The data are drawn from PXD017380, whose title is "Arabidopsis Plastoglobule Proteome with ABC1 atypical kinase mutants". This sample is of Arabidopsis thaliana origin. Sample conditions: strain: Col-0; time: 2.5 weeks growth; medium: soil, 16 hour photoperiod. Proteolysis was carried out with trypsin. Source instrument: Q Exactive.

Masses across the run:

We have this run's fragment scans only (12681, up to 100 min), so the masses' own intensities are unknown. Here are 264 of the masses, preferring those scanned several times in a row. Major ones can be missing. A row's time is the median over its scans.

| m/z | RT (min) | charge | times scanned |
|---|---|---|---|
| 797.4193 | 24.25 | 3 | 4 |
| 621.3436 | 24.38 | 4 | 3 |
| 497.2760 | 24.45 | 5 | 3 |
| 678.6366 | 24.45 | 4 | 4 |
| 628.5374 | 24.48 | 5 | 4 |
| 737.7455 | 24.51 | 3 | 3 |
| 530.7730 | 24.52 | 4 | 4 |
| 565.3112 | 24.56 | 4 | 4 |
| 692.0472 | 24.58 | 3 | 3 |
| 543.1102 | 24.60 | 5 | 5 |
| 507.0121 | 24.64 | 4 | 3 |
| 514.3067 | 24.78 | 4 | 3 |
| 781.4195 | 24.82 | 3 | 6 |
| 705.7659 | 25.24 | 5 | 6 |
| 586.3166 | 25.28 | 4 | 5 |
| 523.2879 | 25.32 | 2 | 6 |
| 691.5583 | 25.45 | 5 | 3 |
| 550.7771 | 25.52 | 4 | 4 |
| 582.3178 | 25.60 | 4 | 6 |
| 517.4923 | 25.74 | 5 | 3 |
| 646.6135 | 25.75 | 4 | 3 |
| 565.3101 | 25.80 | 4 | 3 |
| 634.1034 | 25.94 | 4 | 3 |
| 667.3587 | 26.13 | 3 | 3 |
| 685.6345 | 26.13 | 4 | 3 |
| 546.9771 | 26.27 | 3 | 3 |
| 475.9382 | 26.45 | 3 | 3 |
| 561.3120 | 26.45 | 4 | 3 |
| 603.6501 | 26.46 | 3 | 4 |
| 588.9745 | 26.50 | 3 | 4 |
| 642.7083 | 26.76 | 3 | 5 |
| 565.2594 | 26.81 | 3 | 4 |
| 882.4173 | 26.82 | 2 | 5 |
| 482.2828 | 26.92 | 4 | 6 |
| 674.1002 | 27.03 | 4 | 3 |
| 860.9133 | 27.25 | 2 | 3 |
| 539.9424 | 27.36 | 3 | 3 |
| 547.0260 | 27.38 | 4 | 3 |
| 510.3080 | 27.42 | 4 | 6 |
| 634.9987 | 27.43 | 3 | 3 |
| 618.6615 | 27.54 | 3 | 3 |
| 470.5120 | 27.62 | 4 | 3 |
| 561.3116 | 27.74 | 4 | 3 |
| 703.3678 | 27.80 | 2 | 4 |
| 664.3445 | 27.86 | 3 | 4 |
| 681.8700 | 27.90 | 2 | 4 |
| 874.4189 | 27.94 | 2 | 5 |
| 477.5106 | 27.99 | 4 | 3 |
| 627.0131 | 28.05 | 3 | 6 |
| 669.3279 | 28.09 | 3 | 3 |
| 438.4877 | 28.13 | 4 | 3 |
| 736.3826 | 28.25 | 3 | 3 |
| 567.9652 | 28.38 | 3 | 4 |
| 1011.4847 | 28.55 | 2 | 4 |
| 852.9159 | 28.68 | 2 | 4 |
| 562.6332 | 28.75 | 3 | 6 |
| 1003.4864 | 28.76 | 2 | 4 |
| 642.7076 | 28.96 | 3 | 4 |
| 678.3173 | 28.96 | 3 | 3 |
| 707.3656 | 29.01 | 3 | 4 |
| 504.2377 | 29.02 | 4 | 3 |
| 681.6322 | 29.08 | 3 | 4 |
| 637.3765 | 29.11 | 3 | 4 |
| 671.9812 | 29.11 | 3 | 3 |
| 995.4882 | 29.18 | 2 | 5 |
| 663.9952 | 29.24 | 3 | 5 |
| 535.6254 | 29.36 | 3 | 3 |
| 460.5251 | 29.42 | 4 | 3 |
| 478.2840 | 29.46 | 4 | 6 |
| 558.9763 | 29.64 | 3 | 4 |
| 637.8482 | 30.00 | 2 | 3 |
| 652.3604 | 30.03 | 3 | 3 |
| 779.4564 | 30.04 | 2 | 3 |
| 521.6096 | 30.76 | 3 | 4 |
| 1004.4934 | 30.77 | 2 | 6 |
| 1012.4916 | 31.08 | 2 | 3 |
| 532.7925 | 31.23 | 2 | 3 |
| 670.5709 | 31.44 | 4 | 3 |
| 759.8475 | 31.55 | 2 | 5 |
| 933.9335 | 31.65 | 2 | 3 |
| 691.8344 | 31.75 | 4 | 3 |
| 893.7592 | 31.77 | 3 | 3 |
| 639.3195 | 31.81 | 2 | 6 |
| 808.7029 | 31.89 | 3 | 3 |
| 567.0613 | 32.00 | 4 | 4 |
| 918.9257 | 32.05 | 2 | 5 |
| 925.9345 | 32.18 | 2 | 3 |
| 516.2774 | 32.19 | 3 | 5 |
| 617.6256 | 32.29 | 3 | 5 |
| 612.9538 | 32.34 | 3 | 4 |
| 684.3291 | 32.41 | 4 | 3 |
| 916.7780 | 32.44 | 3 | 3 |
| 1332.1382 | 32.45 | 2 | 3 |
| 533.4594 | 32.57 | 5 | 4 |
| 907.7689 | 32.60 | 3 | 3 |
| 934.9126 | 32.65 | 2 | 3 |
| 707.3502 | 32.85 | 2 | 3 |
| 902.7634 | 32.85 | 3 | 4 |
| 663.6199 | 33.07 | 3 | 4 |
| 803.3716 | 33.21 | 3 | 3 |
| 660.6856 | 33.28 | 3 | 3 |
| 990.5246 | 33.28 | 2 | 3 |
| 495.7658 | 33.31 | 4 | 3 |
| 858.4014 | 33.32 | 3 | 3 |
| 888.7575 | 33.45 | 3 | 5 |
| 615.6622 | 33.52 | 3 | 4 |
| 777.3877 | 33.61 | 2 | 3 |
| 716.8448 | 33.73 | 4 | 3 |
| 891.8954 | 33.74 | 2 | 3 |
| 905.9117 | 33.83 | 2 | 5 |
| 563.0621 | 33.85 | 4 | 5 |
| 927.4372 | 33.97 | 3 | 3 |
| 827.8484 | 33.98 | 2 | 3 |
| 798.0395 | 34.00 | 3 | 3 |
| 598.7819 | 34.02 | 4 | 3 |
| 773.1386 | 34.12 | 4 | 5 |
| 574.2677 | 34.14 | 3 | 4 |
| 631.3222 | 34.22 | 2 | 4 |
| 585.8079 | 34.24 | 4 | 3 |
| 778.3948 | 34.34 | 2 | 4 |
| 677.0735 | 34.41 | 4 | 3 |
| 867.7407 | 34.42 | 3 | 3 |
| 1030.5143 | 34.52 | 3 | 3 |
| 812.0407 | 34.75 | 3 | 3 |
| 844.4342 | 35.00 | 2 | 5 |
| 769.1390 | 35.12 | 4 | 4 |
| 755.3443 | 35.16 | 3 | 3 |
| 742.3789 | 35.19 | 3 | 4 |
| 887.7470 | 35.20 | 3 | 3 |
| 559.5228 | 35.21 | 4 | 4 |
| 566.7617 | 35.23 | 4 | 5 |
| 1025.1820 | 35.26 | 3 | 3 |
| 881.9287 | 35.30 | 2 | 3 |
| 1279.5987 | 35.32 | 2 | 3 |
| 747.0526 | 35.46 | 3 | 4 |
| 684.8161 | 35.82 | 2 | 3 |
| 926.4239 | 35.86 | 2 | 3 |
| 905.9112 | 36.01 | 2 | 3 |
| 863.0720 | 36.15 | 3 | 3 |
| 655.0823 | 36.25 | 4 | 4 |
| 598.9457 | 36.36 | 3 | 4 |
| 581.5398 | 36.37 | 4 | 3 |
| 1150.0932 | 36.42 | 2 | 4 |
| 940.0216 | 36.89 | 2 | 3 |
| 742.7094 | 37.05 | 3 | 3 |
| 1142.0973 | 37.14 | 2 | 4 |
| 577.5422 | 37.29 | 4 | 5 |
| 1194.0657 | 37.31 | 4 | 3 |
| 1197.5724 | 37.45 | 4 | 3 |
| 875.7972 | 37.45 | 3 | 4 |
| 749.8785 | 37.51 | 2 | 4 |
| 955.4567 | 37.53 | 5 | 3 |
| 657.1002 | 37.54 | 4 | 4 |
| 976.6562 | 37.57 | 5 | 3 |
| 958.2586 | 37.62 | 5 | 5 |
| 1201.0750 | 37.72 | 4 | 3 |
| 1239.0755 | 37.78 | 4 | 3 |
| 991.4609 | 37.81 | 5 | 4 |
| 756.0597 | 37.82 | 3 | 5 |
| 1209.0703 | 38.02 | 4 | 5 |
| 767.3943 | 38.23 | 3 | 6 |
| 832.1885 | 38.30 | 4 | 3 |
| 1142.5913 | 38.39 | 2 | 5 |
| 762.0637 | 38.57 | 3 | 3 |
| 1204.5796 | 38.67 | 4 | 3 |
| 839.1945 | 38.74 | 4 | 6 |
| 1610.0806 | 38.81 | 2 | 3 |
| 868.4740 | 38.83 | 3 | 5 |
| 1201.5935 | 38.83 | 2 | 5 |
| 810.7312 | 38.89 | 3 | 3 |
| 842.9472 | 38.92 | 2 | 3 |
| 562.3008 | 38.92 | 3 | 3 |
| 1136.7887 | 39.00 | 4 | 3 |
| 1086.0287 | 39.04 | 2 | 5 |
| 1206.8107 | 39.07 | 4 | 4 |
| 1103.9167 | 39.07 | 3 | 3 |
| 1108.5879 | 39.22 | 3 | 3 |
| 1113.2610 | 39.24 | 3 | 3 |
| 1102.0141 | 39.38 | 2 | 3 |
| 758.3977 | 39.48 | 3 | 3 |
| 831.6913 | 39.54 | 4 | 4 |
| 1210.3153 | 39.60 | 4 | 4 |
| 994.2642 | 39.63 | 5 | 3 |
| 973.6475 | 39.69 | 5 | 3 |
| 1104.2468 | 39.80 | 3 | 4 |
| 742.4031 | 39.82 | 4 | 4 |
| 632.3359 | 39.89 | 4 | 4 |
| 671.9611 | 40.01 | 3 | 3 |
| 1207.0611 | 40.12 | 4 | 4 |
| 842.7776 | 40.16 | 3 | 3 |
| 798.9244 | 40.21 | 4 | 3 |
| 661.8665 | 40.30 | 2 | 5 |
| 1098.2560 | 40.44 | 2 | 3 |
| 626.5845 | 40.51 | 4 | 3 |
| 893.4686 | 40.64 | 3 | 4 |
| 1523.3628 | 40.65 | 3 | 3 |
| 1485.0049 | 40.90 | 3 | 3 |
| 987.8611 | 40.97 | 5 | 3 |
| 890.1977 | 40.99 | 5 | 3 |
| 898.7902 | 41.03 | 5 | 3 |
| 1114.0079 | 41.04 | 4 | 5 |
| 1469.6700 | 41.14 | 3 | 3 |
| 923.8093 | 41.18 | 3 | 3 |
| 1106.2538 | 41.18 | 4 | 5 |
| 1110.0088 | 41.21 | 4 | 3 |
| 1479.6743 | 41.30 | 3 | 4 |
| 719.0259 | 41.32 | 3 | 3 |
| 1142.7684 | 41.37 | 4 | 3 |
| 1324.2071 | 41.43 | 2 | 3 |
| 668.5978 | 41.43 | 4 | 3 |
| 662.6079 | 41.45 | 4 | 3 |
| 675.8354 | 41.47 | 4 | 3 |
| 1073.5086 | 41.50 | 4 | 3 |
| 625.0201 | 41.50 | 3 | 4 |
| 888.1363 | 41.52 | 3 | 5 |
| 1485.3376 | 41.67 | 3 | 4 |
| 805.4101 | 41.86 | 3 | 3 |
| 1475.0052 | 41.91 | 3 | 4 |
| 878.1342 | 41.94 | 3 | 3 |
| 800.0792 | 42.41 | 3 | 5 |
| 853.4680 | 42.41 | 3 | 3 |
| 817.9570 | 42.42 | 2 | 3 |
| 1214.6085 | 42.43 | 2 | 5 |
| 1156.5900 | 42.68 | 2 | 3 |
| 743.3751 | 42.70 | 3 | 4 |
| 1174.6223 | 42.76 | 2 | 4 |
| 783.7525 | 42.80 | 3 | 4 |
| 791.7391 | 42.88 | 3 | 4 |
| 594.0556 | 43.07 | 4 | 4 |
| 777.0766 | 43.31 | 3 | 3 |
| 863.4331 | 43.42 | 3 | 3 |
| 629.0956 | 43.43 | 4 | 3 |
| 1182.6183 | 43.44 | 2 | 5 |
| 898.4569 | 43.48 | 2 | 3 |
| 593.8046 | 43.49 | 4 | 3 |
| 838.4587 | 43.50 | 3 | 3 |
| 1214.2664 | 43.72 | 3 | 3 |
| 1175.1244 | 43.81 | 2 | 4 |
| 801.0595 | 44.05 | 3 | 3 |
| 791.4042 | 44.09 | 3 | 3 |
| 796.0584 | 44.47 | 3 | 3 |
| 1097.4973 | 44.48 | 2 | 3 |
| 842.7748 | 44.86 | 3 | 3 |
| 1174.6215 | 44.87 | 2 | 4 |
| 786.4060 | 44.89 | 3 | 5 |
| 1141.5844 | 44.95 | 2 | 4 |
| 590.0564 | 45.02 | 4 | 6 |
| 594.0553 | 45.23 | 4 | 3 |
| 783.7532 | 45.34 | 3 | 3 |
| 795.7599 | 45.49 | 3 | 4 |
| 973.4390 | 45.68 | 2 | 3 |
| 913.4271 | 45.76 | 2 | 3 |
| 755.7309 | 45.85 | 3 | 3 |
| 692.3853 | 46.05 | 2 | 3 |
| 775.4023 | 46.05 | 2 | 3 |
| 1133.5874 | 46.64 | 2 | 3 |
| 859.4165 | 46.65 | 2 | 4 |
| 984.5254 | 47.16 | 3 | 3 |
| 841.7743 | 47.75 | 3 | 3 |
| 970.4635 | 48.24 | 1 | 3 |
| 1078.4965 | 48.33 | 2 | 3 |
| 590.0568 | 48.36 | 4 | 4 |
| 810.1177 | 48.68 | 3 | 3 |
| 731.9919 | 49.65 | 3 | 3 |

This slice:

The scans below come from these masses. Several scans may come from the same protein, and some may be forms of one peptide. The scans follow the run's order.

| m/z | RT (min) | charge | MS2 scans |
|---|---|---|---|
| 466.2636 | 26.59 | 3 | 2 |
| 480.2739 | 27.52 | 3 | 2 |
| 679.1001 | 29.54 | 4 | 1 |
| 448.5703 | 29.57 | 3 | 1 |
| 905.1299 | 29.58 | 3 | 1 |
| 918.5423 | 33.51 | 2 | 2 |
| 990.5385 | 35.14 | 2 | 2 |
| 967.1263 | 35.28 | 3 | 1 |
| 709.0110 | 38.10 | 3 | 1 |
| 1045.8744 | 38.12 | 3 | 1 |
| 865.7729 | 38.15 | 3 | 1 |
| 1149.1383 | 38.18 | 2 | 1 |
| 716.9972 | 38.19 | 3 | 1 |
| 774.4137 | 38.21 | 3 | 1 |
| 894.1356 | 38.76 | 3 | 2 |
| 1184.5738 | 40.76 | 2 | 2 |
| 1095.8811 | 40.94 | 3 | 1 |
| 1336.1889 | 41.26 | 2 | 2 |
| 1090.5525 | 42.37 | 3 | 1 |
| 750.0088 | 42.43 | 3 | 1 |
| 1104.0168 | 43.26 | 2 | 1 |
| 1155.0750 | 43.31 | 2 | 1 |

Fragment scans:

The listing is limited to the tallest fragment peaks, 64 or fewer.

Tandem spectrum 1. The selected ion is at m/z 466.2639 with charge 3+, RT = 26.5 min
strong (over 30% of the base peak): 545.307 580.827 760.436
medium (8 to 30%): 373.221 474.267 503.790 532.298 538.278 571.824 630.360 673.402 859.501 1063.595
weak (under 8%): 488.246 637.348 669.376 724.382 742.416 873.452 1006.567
Sequence: HVPGFVSKAGELR 99%
Assignments: y11++ = 580.827; y7 = 760.436; y5 = 545.307; y8 = 859.501; y4 = 474.267; y6 = 673.402; b5 = 538.278; y10 = 1063.595; y10++ = 532.298; y12++ = 630.360; y9++ = 503.790; y11-H2O++ = 571.824; b6 = 637.348; y7-H2O = 742.416; y9 = 1006.567; b7 = 724.382

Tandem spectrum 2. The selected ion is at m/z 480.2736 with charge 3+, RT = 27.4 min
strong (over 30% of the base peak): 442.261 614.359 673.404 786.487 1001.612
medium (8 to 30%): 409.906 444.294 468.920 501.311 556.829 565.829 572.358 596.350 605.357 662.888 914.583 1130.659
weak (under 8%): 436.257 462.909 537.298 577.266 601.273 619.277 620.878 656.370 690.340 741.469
Sequence: NPPESKLTQLGVR 99%
Assignments: y11++ = 614.359; y6 = 673.404; y9 = 1001.612; y12+++ = 442.261; y7 = 786.487; y4 = 444.294; y11+++ = 409.906; y9++ = 501.311; y5 = 572.358; y10-H2O++ = 556.829; y11-H2O++ = 605.357; y10++ = 565.829; y8 = 914.583; y10 = 1130.659; y12++ = 662.888; y6-NH3 = 656.370

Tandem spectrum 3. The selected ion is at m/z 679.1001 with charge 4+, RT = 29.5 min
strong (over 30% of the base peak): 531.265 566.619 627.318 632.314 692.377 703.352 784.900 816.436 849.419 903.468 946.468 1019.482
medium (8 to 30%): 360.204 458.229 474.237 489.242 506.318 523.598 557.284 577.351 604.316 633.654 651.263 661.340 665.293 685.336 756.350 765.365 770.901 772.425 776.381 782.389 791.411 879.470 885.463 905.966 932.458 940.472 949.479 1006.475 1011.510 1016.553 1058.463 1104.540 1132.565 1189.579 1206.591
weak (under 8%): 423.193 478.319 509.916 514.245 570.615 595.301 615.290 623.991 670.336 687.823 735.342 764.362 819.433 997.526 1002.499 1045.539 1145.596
Sequence: AVVVHADPDDLGKGGHELSLATGNAGGR 99%
Assignments: y8 = 703.352; y7 = 632.314; y10 = 903.468; y6 = 531.265; b17++ = 849.419; b10 = 1019.482; b17+++ = 566.619; y9 = 816.436; b16++ = 784.900; b7 = 692.377; y24+++ = 782.389; y21++ = 1011.510; b18+++ = 604.316; y11 = 1016.553; b19++ = 949.479; b18++ = 905.966; y17++ = 791.411; y5 = 474.237; b19-H2O++ = 940.472; b16-NH3++ = 776.381; b16+++ = 523.598; y23++ = 1104.540; b5 = 506.318; y8-H2O = 685.336; y10-H2O = 885.463; y4 = 360.204; y14-H2O++ = 661.340; b12 = 1189.579; b6 = 577.351; b11 = 1132.565; y12 = 1145.596; a5 = 478.319; y14++ = 670.336; y7-NH3 = 615.290; y21-H2O++ = 1002.499; b12++ = 595.301; y6-NH3 = 514.245

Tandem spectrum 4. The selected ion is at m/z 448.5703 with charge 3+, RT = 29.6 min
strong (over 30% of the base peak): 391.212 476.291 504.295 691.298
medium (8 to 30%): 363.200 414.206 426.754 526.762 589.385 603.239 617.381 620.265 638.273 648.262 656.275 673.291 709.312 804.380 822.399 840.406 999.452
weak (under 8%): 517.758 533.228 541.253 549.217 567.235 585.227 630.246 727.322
Sequence: RYAILADDGVVK and an aluminium ion in place of three protons (+23.958 Da), position not fixed by the fragments 90%
Assignments: b4 = 504.295; b3 = 391.212; b5 = 617.381; y7-H2O = 709.312; b9 = 999.452; b7++ = 414.206; y6-H2O = 638.273; a5 = 589.385; y8 = 840.406; y8-H2O = 822.399; y7 = 727.322; b10-NH3++ = 541.253

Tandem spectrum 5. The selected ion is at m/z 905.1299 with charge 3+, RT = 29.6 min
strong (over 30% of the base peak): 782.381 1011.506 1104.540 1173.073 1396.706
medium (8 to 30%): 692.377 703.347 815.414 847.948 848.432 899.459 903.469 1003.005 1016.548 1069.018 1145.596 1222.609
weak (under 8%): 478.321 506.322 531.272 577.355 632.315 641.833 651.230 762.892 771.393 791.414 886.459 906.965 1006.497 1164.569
The same neutral mass as scan 3, in a different charge state and at about the same time. Recurring here: that scan's y7, y8, y10, y11, y12, y17++, y21++ and y23++.
Sequence: AVVVHADPDDLGKGGHELSLATGNAGGR 99%
Assignments: y21++ = 1011.506; y23++ = 1104.540; y24++ = 1173.073; y15 = 1396.706; y22++ = 1069.018; y18++ = 847.948; y12 = 1145.596; y10 = 903.469; y25++ = 1222.609; y11 = 1016.548; b7 = 692.377; y8 = 703.347; y26+++ = 848.432; precursor-NH3+++ = 899.459; y21-NH3++ = 1003.005; y7 = 632.315; y17++ = 791.414; b6 = 577.355; y24-NH3++ = 1164.569; y6 = 531.272; y13++ = 641.833; b9-H2O = 886.459; y16++ = 762.892

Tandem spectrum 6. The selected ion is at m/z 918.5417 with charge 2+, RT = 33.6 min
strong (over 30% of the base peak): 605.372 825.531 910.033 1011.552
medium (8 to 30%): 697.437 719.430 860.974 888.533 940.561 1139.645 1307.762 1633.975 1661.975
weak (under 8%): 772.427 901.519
Sequence: LGVELDLRDKPVGLGVR 90%
Assignments: y11++ = 605.372; precursor-NH3++ = 910.033; y8 = 825.531; b9 = 1011.552; b16 = 1661.975; y13++ = 719.430; a16 = 1633.975; y7 = 697.437; b10 = 1139.645; y12-NH3 = 1307.762; y9 = 940.561

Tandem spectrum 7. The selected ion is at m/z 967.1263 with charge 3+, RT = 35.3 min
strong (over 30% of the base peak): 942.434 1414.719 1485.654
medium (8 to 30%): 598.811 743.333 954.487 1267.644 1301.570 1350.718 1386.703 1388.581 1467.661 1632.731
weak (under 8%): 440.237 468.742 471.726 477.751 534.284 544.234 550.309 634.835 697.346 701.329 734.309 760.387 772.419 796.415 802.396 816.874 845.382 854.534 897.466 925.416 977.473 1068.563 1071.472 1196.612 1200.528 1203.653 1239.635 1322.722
Sequence: RGPPAAM(ox)VTGLEAFPSTEEPGSSFEYR 99%
Assignments: y13 = 1485.654; b14 = 1414.719; y8 = 942.434; b13 = 1267.644; b10 = 954.487; b14-CH4SO = 1350.718; y13-H2O = 1467.661; b12++ = 598.811; y14 = 1632.731; y11 = 1301.570; y13++ = 743.333; b12 = 1196.612; y9 = 1071.472; y10 = 1200.528; b9 = 897.466; b10-H2O++ = 468.742; b13-CH4SO = 1203.653; b11++ = 534.284; y8++ = 471.726; b8 = 796.415; b9-H2O++ = 440.237; b10++ = 477.751; y14++ = 816.874; y5 = 701.329; b7 = 697.346; y7 = 845.382; y8-NH3 = 925.416; b6 = 550.309

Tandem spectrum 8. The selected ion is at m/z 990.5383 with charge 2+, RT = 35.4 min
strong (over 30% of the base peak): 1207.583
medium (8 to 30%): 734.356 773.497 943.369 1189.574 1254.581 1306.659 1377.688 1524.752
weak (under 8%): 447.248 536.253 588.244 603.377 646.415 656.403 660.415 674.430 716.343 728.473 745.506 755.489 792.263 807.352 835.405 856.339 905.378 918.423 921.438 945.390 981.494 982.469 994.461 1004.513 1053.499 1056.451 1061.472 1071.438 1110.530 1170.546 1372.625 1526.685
Sequence: KTILFAVPGAFTPTC(pam)SQK 70%
Assignments: y11 = 1207.583; y14 = 1524.752; y6 = 734.356; y13 = 1377.688; b7 = 773.497; y12 = 1306.659; y11-H2O = 1189.574; b6 = 674.430; y8 = 982.469; y7 = 835.405; b5 = 603.377; y10 = 1110.530; b7-H2O = 755.489; y9 = 1053.499; y6-H2O = 716.343; y4 = 536.253; int PTC(pam)SQ = 588.244; b6-H2O = 656.403

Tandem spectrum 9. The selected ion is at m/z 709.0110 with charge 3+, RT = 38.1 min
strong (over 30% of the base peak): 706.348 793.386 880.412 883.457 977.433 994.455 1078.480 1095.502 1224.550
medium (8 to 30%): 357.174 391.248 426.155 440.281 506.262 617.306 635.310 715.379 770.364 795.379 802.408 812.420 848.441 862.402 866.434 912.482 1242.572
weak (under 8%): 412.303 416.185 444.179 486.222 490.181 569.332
Sequence: VLNLEEGGAFTNSSAEDMLK 99%
Assignments: y8 = 880.412; y7 = 793.386; y9 = 994.455; y10 = 1095.502; y6 = 706.348; y10-NH3 = 1078.480; y9-NH3 = 977.433; b9 = 883.457; y5 = 635.310; y11 = 1242.572; y4 = 506.262; b9-NH3 = 866.434; b8 = 812.420; y5-H2O = 617.306; y8-H2O = 862.402; b5 = 569.332; int NLEE = 486.222

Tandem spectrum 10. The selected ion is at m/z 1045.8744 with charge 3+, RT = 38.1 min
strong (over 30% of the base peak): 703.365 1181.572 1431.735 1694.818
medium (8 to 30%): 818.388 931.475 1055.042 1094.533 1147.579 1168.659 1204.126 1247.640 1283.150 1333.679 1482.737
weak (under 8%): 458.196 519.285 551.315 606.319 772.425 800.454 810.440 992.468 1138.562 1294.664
Sequence: ATTPVTASISVGDKLPDSTLSYLDPSTGDVK 99%
Assignments: y16 = 1694.818; y7 = 703.365; y11 = 1181.572; y28++ = 1431.735; y26++ = 1333.679; y22++ = 1147.579; y10 = 1094.533; y8 = 818.388; y24++ = 1247.640; y14 = 1482.737; y25++ = 1283.150; y9 = 931.475; y23++ = 1204.126; y12 = 1294.664; y22-H2O++ = 1138.562; y5 = 519.285; y6 = 606.319

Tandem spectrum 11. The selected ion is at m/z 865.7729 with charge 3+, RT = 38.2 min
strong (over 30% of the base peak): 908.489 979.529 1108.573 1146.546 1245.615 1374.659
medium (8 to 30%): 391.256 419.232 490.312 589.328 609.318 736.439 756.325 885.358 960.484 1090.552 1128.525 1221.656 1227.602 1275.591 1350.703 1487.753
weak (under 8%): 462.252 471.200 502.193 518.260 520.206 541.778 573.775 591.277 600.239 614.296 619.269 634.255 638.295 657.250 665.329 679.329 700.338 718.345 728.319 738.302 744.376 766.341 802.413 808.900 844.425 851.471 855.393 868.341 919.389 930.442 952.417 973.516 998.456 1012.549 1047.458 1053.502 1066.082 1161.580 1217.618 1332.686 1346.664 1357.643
Sequence: VKVYPNGSDEGVEIEAGDFVVFPK 90%
Assignments: b13 = 1374.659; y10 = 1108.573; y9 = 979.529; b11 = 1146.546; y8 = 908.489; b12 = 1245.615; y11 = 1221.656; y12 = 1350.703; b14 = 1487.753; y10-H2O = 1090.552; b12-H2O = 1227.602; b9 = 960.484; y6 = 736.439; y7 = 851.471; b11++ = 573.775; a13 = 1346.664; b15++ = 808.900; b13-NH3 = 1357.643; y12-H2O = 1332.686; a12 = 1217.618; b14++ = 744.376; b18++ = 930.442; b20++ = 1053.502

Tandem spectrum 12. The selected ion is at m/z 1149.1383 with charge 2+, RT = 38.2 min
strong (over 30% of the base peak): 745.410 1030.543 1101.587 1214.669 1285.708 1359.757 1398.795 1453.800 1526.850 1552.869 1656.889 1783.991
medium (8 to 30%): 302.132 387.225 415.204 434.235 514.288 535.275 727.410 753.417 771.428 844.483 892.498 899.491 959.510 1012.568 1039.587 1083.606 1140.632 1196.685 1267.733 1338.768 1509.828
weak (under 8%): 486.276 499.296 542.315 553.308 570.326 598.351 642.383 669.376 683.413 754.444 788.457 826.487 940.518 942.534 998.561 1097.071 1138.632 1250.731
Sequence: VSDIVKEQLALAADVPLTAESK 99%
Assignments: y7 = 745.410; y13 = 1285.708; y11 = 1101.587; y17 = 1783.991; y12 = 1214.669; y14 = 1398.795; b15 = 1552.869; y15 = 1526.850; y10 = 1030.543; b14 = 1453.800; y8 = 844.483; b11 = 1196.685; b10 = 1083.606; b9 = 1012.568; b12 = 1267.733; y15-NH3 = 1509.828; b7 = 771.428; y9 = 959.510; y17++ = 892.498; b8 = 899.491; b3 = 302.132; precursor-NH3++ = 1140.632; y5 = 535.275; b5 = 514.288; b13 = 1338.768; b7-H2O = 753.417; b14++ = 727.410; b6 = 642.383

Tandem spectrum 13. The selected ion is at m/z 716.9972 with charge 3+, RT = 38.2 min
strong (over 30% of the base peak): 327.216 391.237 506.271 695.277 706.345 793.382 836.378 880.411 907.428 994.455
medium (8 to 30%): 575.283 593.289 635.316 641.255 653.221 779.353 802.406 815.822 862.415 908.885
Relative to scan 9, this peptide measures about 23.96 Da heavier. The peaks in common include scan 9's y4, y5, y6, y7, y8 and y9. Moved by the same mass: scan 9's b5 to 593.289, b8 to 836.378.
Sequence: VLNLEEGGAFTNSSAEDMLK and an aluminium ion in place of three protons (+23.958 Da), position not fixed by the fragments 90%
Assignments: y6 = 706.345; y4 = 506.271; y3 = 391.237; y8 = 880.411; y9 = 994.455; y7 = 793.382; b8 = 836.378; b5 = 593.289; y5 = 635.316; b7 = 779.353; b5-H2O = 575.283

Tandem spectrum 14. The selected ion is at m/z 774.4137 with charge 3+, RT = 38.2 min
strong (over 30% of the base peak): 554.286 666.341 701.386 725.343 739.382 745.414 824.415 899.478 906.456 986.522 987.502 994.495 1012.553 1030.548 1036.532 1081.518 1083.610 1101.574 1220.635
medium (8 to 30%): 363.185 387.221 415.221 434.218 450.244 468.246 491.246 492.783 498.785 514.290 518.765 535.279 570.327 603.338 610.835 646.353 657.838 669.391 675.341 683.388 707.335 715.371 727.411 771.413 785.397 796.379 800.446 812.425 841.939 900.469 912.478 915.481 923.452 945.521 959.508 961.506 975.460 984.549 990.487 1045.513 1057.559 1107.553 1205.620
Sequence: no reliable match

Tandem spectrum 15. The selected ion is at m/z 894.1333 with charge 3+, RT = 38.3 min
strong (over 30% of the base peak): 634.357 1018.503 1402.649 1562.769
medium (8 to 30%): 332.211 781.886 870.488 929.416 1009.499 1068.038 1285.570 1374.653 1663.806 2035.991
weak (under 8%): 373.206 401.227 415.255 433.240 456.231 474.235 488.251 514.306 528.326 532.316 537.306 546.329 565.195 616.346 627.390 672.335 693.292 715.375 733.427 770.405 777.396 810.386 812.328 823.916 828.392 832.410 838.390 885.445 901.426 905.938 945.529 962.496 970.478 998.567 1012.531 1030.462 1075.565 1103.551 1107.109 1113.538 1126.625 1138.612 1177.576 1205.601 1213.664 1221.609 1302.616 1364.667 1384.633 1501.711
Sequence: TILFAVPGAFTPTC(triox)SQKHVPGFVSK 90%
Assignments: y19++ = 1018.503; y6 = 634.357; y14 = 1562.769; y19 = 2035.991; y15 = 1663.806; y14++ = 781.886; y20++ = 1068.038; y8 = 870.488; y19-H2O++ = 1009.499; y15++ = 832.410; y7 = 733.427; y9 = 998.567; b5-H2O = 528.326; int PGAFT = 474.235; y12 = 1364.667; y11 = 1213.664; y21++ = 1103.551; y10 = 1126.625; b5 = 546.329; b6-H2O = 627.390; int PGFVS = 488.251; y5 = 537.306; y6-H2O = 616.346; int PTC(triox)SQK = 693.292; int PTC(triox)SQ = 565.195

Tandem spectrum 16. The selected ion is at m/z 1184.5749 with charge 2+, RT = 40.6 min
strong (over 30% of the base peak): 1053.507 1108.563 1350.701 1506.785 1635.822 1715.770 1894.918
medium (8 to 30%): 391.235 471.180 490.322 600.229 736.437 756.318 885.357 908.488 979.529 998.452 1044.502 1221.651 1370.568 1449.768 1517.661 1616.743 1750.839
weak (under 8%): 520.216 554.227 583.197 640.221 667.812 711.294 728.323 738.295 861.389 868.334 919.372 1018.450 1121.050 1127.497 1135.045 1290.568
Compared with scan 11, this peptide measures about 227.16 Da lighter. Recurring here: that scan's y6, y8, y9, y10, y11 and y12. Moved by the same mass: that scan's b11 to 919.372 (b9 here), b12 to 1018.450 (b10 here).
Sequence: VYPNGSDEGVEIEAGDFVVFPK 99%
Assignments: y20++ = 1053.507; y12 = 1350.701; y14 = 1506.785; y18 = 1894.918; y10 = 1108.563; y15 = 1635.822; y11 = 1221.651; y16 = 1750.839; y3 = 391.235; y13 = 1449.768; y20-H2O++ = 1044.502; y9 = 979.529; b15 = 1517.661; y8 = 908.488; int PNGSD = 471.180; y6 = 736.437; int PNGSDE = 600.229; b10 = 1018.450; y21++ = 1135.045; b9 = 919.372

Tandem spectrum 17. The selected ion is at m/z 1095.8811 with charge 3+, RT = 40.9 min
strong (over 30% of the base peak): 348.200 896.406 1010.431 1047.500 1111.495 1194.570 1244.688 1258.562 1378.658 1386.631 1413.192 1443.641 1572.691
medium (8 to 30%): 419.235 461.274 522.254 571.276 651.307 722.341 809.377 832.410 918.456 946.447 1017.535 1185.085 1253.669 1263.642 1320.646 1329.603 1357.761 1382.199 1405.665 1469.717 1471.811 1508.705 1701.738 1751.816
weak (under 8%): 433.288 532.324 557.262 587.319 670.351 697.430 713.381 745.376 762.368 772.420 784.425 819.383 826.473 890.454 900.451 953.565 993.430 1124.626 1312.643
Sequence: YAILADDGVVKVLNLEEGGAFTNSSAEDM(ox)LK 99%
Assignments: y10 = 1111.495; y11 = 1258.562; y14 = 1443.641; y27++ = 1413.192; y15 = 1572.691; y11-CH4SO = 1194.570; y9 = 1010.431; y13 = 1386.631; y10-CH4SO = 1047.500; b12 = 1244.688; y8 = 896.406; b14 = 1471.811; y28++ = 1469.717; y12 = 1329.603; b13 = 1357.761; y7 = 809.377; b4 = 461.274; y4 = 522.254; y16 = 1701.738; y5 = 651.307; b9 = 918.456; y6 = 722.341; y9-CH4SO = 946.447; y8-CH4SO = 832.410; b10 = 1017.535; y9-NH3 = 993.430; b15-NH3++ = 784.425; y7-CH4SO = 745.376; b9-H2O = 900.451; b7 = 762.368; b8 = 819.383

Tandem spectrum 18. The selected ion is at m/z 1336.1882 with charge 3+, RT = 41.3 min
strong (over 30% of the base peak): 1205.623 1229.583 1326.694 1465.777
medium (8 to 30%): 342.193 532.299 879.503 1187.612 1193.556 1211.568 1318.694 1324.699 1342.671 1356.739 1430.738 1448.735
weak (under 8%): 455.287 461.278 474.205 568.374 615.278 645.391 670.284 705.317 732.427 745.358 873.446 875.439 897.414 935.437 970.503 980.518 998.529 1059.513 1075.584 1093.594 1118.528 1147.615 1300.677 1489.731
Sequence: no confident match

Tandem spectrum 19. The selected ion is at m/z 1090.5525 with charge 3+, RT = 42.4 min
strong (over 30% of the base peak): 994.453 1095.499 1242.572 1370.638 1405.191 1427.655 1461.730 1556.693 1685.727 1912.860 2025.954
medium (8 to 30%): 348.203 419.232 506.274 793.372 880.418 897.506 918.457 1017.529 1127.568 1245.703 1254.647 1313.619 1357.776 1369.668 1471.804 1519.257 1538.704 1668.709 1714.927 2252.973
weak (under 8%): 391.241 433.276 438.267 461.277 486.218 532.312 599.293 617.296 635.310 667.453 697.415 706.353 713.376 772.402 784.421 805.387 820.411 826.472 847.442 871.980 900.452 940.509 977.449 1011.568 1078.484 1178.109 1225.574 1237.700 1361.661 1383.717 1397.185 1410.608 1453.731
Relative to scan 17, this peptide measures about 15.99 Da lighter. Shared peaks include that scan's b4, b9, b10, b13 and b14. Shifted by that mass: that scan's y4 to 506.274, y5 to 635.310, y6 to 706.353, y8 to 880.418, y9 to 994.453.
Sequence: YAILADDGVVKVLNLEEGGAFTNSSAEDMLK 99%
Assignments: y11 = 1242.572; y14 = 1427.655; y10 = 1095.499; y27++ = 1405.191; y15 = 1556.693; y13 = 1370.638; y16 = 1685.727; y19 = 2025.954; y28++ = 1461.730; y18 = 1912.860; y9 = 994.453; y26++ = 1369.668; y12 = 1313.619; y8 = 880.418; b13 = 1357.776; y15-H2O = 1538.704; y7 = 793.372; y24++ = 1254.647; b10 = 1017.529; b9 = 918.457; y4 = 506.274; y16-NH3 = 1668.709; b14 = 1471.804; y5 = 635.310; y3 = 391.241; y6 = 706.353; y10-NH3 = 1078.484; y14-NH3 = 1410.608; b4 = 461.277; b5 = 532.312; y5-H2O = 617.296; int NLEE = 486.218; b9-H2O = 900.452

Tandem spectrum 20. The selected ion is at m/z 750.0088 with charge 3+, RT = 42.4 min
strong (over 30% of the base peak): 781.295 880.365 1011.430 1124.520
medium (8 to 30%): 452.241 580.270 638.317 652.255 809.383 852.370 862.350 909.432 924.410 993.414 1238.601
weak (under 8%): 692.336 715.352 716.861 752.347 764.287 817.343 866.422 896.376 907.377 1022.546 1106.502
Sequence: DLGINDEVMLLSDGNGEFTGK, carrying an aluminium ion in place of three protons (+23.958 Da) at an undetermined site 40%
Assignments: y10 = 1011.430; b8 = 880.365; y11 = 1124.520; b7 = 781.295; y10-H2O = 993.414; y8 = 809.383; y9 = 924.410; b6 = 652.255; a8 = 852.370; y6 = 638.317; b8-H2O = 862.350; y11-H2O = 1106.502; y9-NH3 = 907.377; y7 = 752.347

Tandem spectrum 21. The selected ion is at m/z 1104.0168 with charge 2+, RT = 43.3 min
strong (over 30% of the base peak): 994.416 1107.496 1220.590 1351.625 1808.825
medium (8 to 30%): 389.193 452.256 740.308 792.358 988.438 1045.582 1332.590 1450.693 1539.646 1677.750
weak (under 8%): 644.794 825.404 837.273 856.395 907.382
Sequence: DLGINDEVMLLSDGN(-nh3)GEFTGK 35%
Assignments: y13 = 1351.625; y10 = 994.416; y11 = 1107.496; y17 = 1808.825; y12 = 1220.590; y14 = 1450.693; y8 = 792.358; y16-NH3 = 1677.750; b7-NH3 = 740.308; y4 = 452.256; b8 = 856.395; y9 = 907.382

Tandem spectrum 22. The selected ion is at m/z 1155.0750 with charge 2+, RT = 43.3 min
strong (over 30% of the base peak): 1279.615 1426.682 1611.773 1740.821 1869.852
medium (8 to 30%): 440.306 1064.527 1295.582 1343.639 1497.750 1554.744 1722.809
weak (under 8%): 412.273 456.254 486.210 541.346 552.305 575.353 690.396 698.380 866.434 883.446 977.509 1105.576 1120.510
Compared with scan 9, this peptide measures about 184.12 Da heavier. Shared peaks include that scan's b9. Shifted by that mass: that scan's y4 to 690.396 (y6 here), y7 to 977.509 (y9 here), y8 to 1064.527 (y10 here), y10 to 1279.615 (y12 here), y11 to 1426.682 (y13 here).
Sequence: VLNLEEGGAFTNSSAEDMLKAL 99%
Assignments: y16 = 1611.773; y17 = 1740.821; y18 = 1869.852; y12 = 1279.615; y13 = 1426.682; y15 = 1554.744; y17-H2O = 1722.809; y14 = 1497.750; y10 = 1064.527; y6 = 690.396; y9 = 977.509; b9-NH3 = 866.434; b9 = 883.446; y5 = 575.353; b6 = 698.380; b5-NH3 = 552.305

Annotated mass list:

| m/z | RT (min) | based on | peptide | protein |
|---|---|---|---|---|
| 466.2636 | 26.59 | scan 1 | HVPGFVSKAGELR | PRXIIE |
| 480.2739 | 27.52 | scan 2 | NPPESKLTQLGVR | (S)-ureidoglycine aminohydrolase cupin domain-containing protein (A0A654FMZ3) |
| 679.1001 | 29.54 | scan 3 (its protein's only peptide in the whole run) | AVVVHADPDDLGKGGHELSLATGNAGGR | CSD1 (rests on one peptide) |
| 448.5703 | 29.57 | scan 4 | RYAILADDGVVK with an aluminium ion in place of three protons (+23.958 Da) (unlocalised) | PRXIIE |
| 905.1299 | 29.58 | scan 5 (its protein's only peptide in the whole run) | AVVVHADPDDLGKGGHELSLATGNAGGR | CSD1 (rests on one peptide) |
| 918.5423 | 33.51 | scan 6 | LGVELDLRDKPVGLGVR | PRXIIE |
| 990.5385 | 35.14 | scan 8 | KTILFAVPGAFTPTC(pam)SQK (uncertain) | PRXIIE, if the peptide is right |
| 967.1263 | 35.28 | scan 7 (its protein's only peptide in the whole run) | RGPPAAM(ox)VTGLEAFPSTEEPGSSFEYR | acylphosphatase (A0A654FXY8) (rests on one peptide) |
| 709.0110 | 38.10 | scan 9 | VLNLEEGGAFTNSSAEDMLK | PRXIIE |
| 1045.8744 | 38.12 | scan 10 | ATTPVTASISVGDKLPDSTLSYLDPSTGDVK | PRXIIE |
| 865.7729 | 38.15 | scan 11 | VKVYPNGSDEGVEIEAGDFVVFPK | (S)-ureidoglycine aminohydrolase cupin domain-containing protein (A0A654FMZ3) |
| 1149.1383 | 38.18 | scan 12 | VSDIVKEQLALAADVPLTAESK | ACP4 |
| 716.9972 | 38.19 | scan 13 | VLNLEEGGAFTNSSAEDMLK with an aluminium ion in place of three protons (+23.958 Da) (unlocalised) | PRXIIE |
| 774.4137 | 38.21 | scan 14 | unlabelled | - |
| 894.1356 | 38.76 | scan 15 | TILFAVPGAFTPTC(triox)SQKHVPGFVSK | PRXIIE |
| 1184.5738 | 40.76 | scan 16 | VYPNGSDEGVEIEAGDFVVFPK | (S)-ureidoglycine aminohydrolase cupin domain-containing protein (A0A654FMZ3) |
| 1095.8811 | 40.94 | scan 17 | YAILADDGVVKVLNLEEGGAFTNSSAEDM(ox)LK | PRXIIE |
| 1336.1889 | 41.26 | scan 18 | unlabelled | - |
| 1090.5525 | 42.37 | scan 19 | YAILADDGVVKVLNLEEGGAFTNSSAEDMLK | PRXIIE |
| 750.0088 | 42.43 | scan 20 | DLGINDEVMLLSDGNGEFTGK with an aluminium ion in place of three protons (+23.958 Da) (unlocalised) (only a guess) | PRXIIE, if the peptide is right |
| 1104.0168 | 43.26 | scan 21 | DLGINDEVMLLSDGN(-nh3)GEFTGK (only a guess) | PRXIIE, if the peptide is right |
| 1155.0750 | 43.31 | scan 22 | VLNLEEGGAFTNSSAEDMLKAL | PRXIIE |

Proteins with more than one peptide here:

- Scans 1, 4, 6, 9, 10, 13, 15, 17, 19 and 22: 8 peptides of Peroxiredoxin-2E, chloroplastic (PRXIIE, Q949U7). These scans cover residues 65-95, 108-137, 182-198 and 201-234 of its 234 residues. Scans 8, 20 and 21 may belong here too.
- Scans 2, 11 and 16: 3 peptides of (S)-ureidoglycine aminohydrolase cupin domain-containing protein (AN1_LOCUS17616, A0A654FMZ3). These scans cover residues 53-65 and 94-117 of its 136 residues.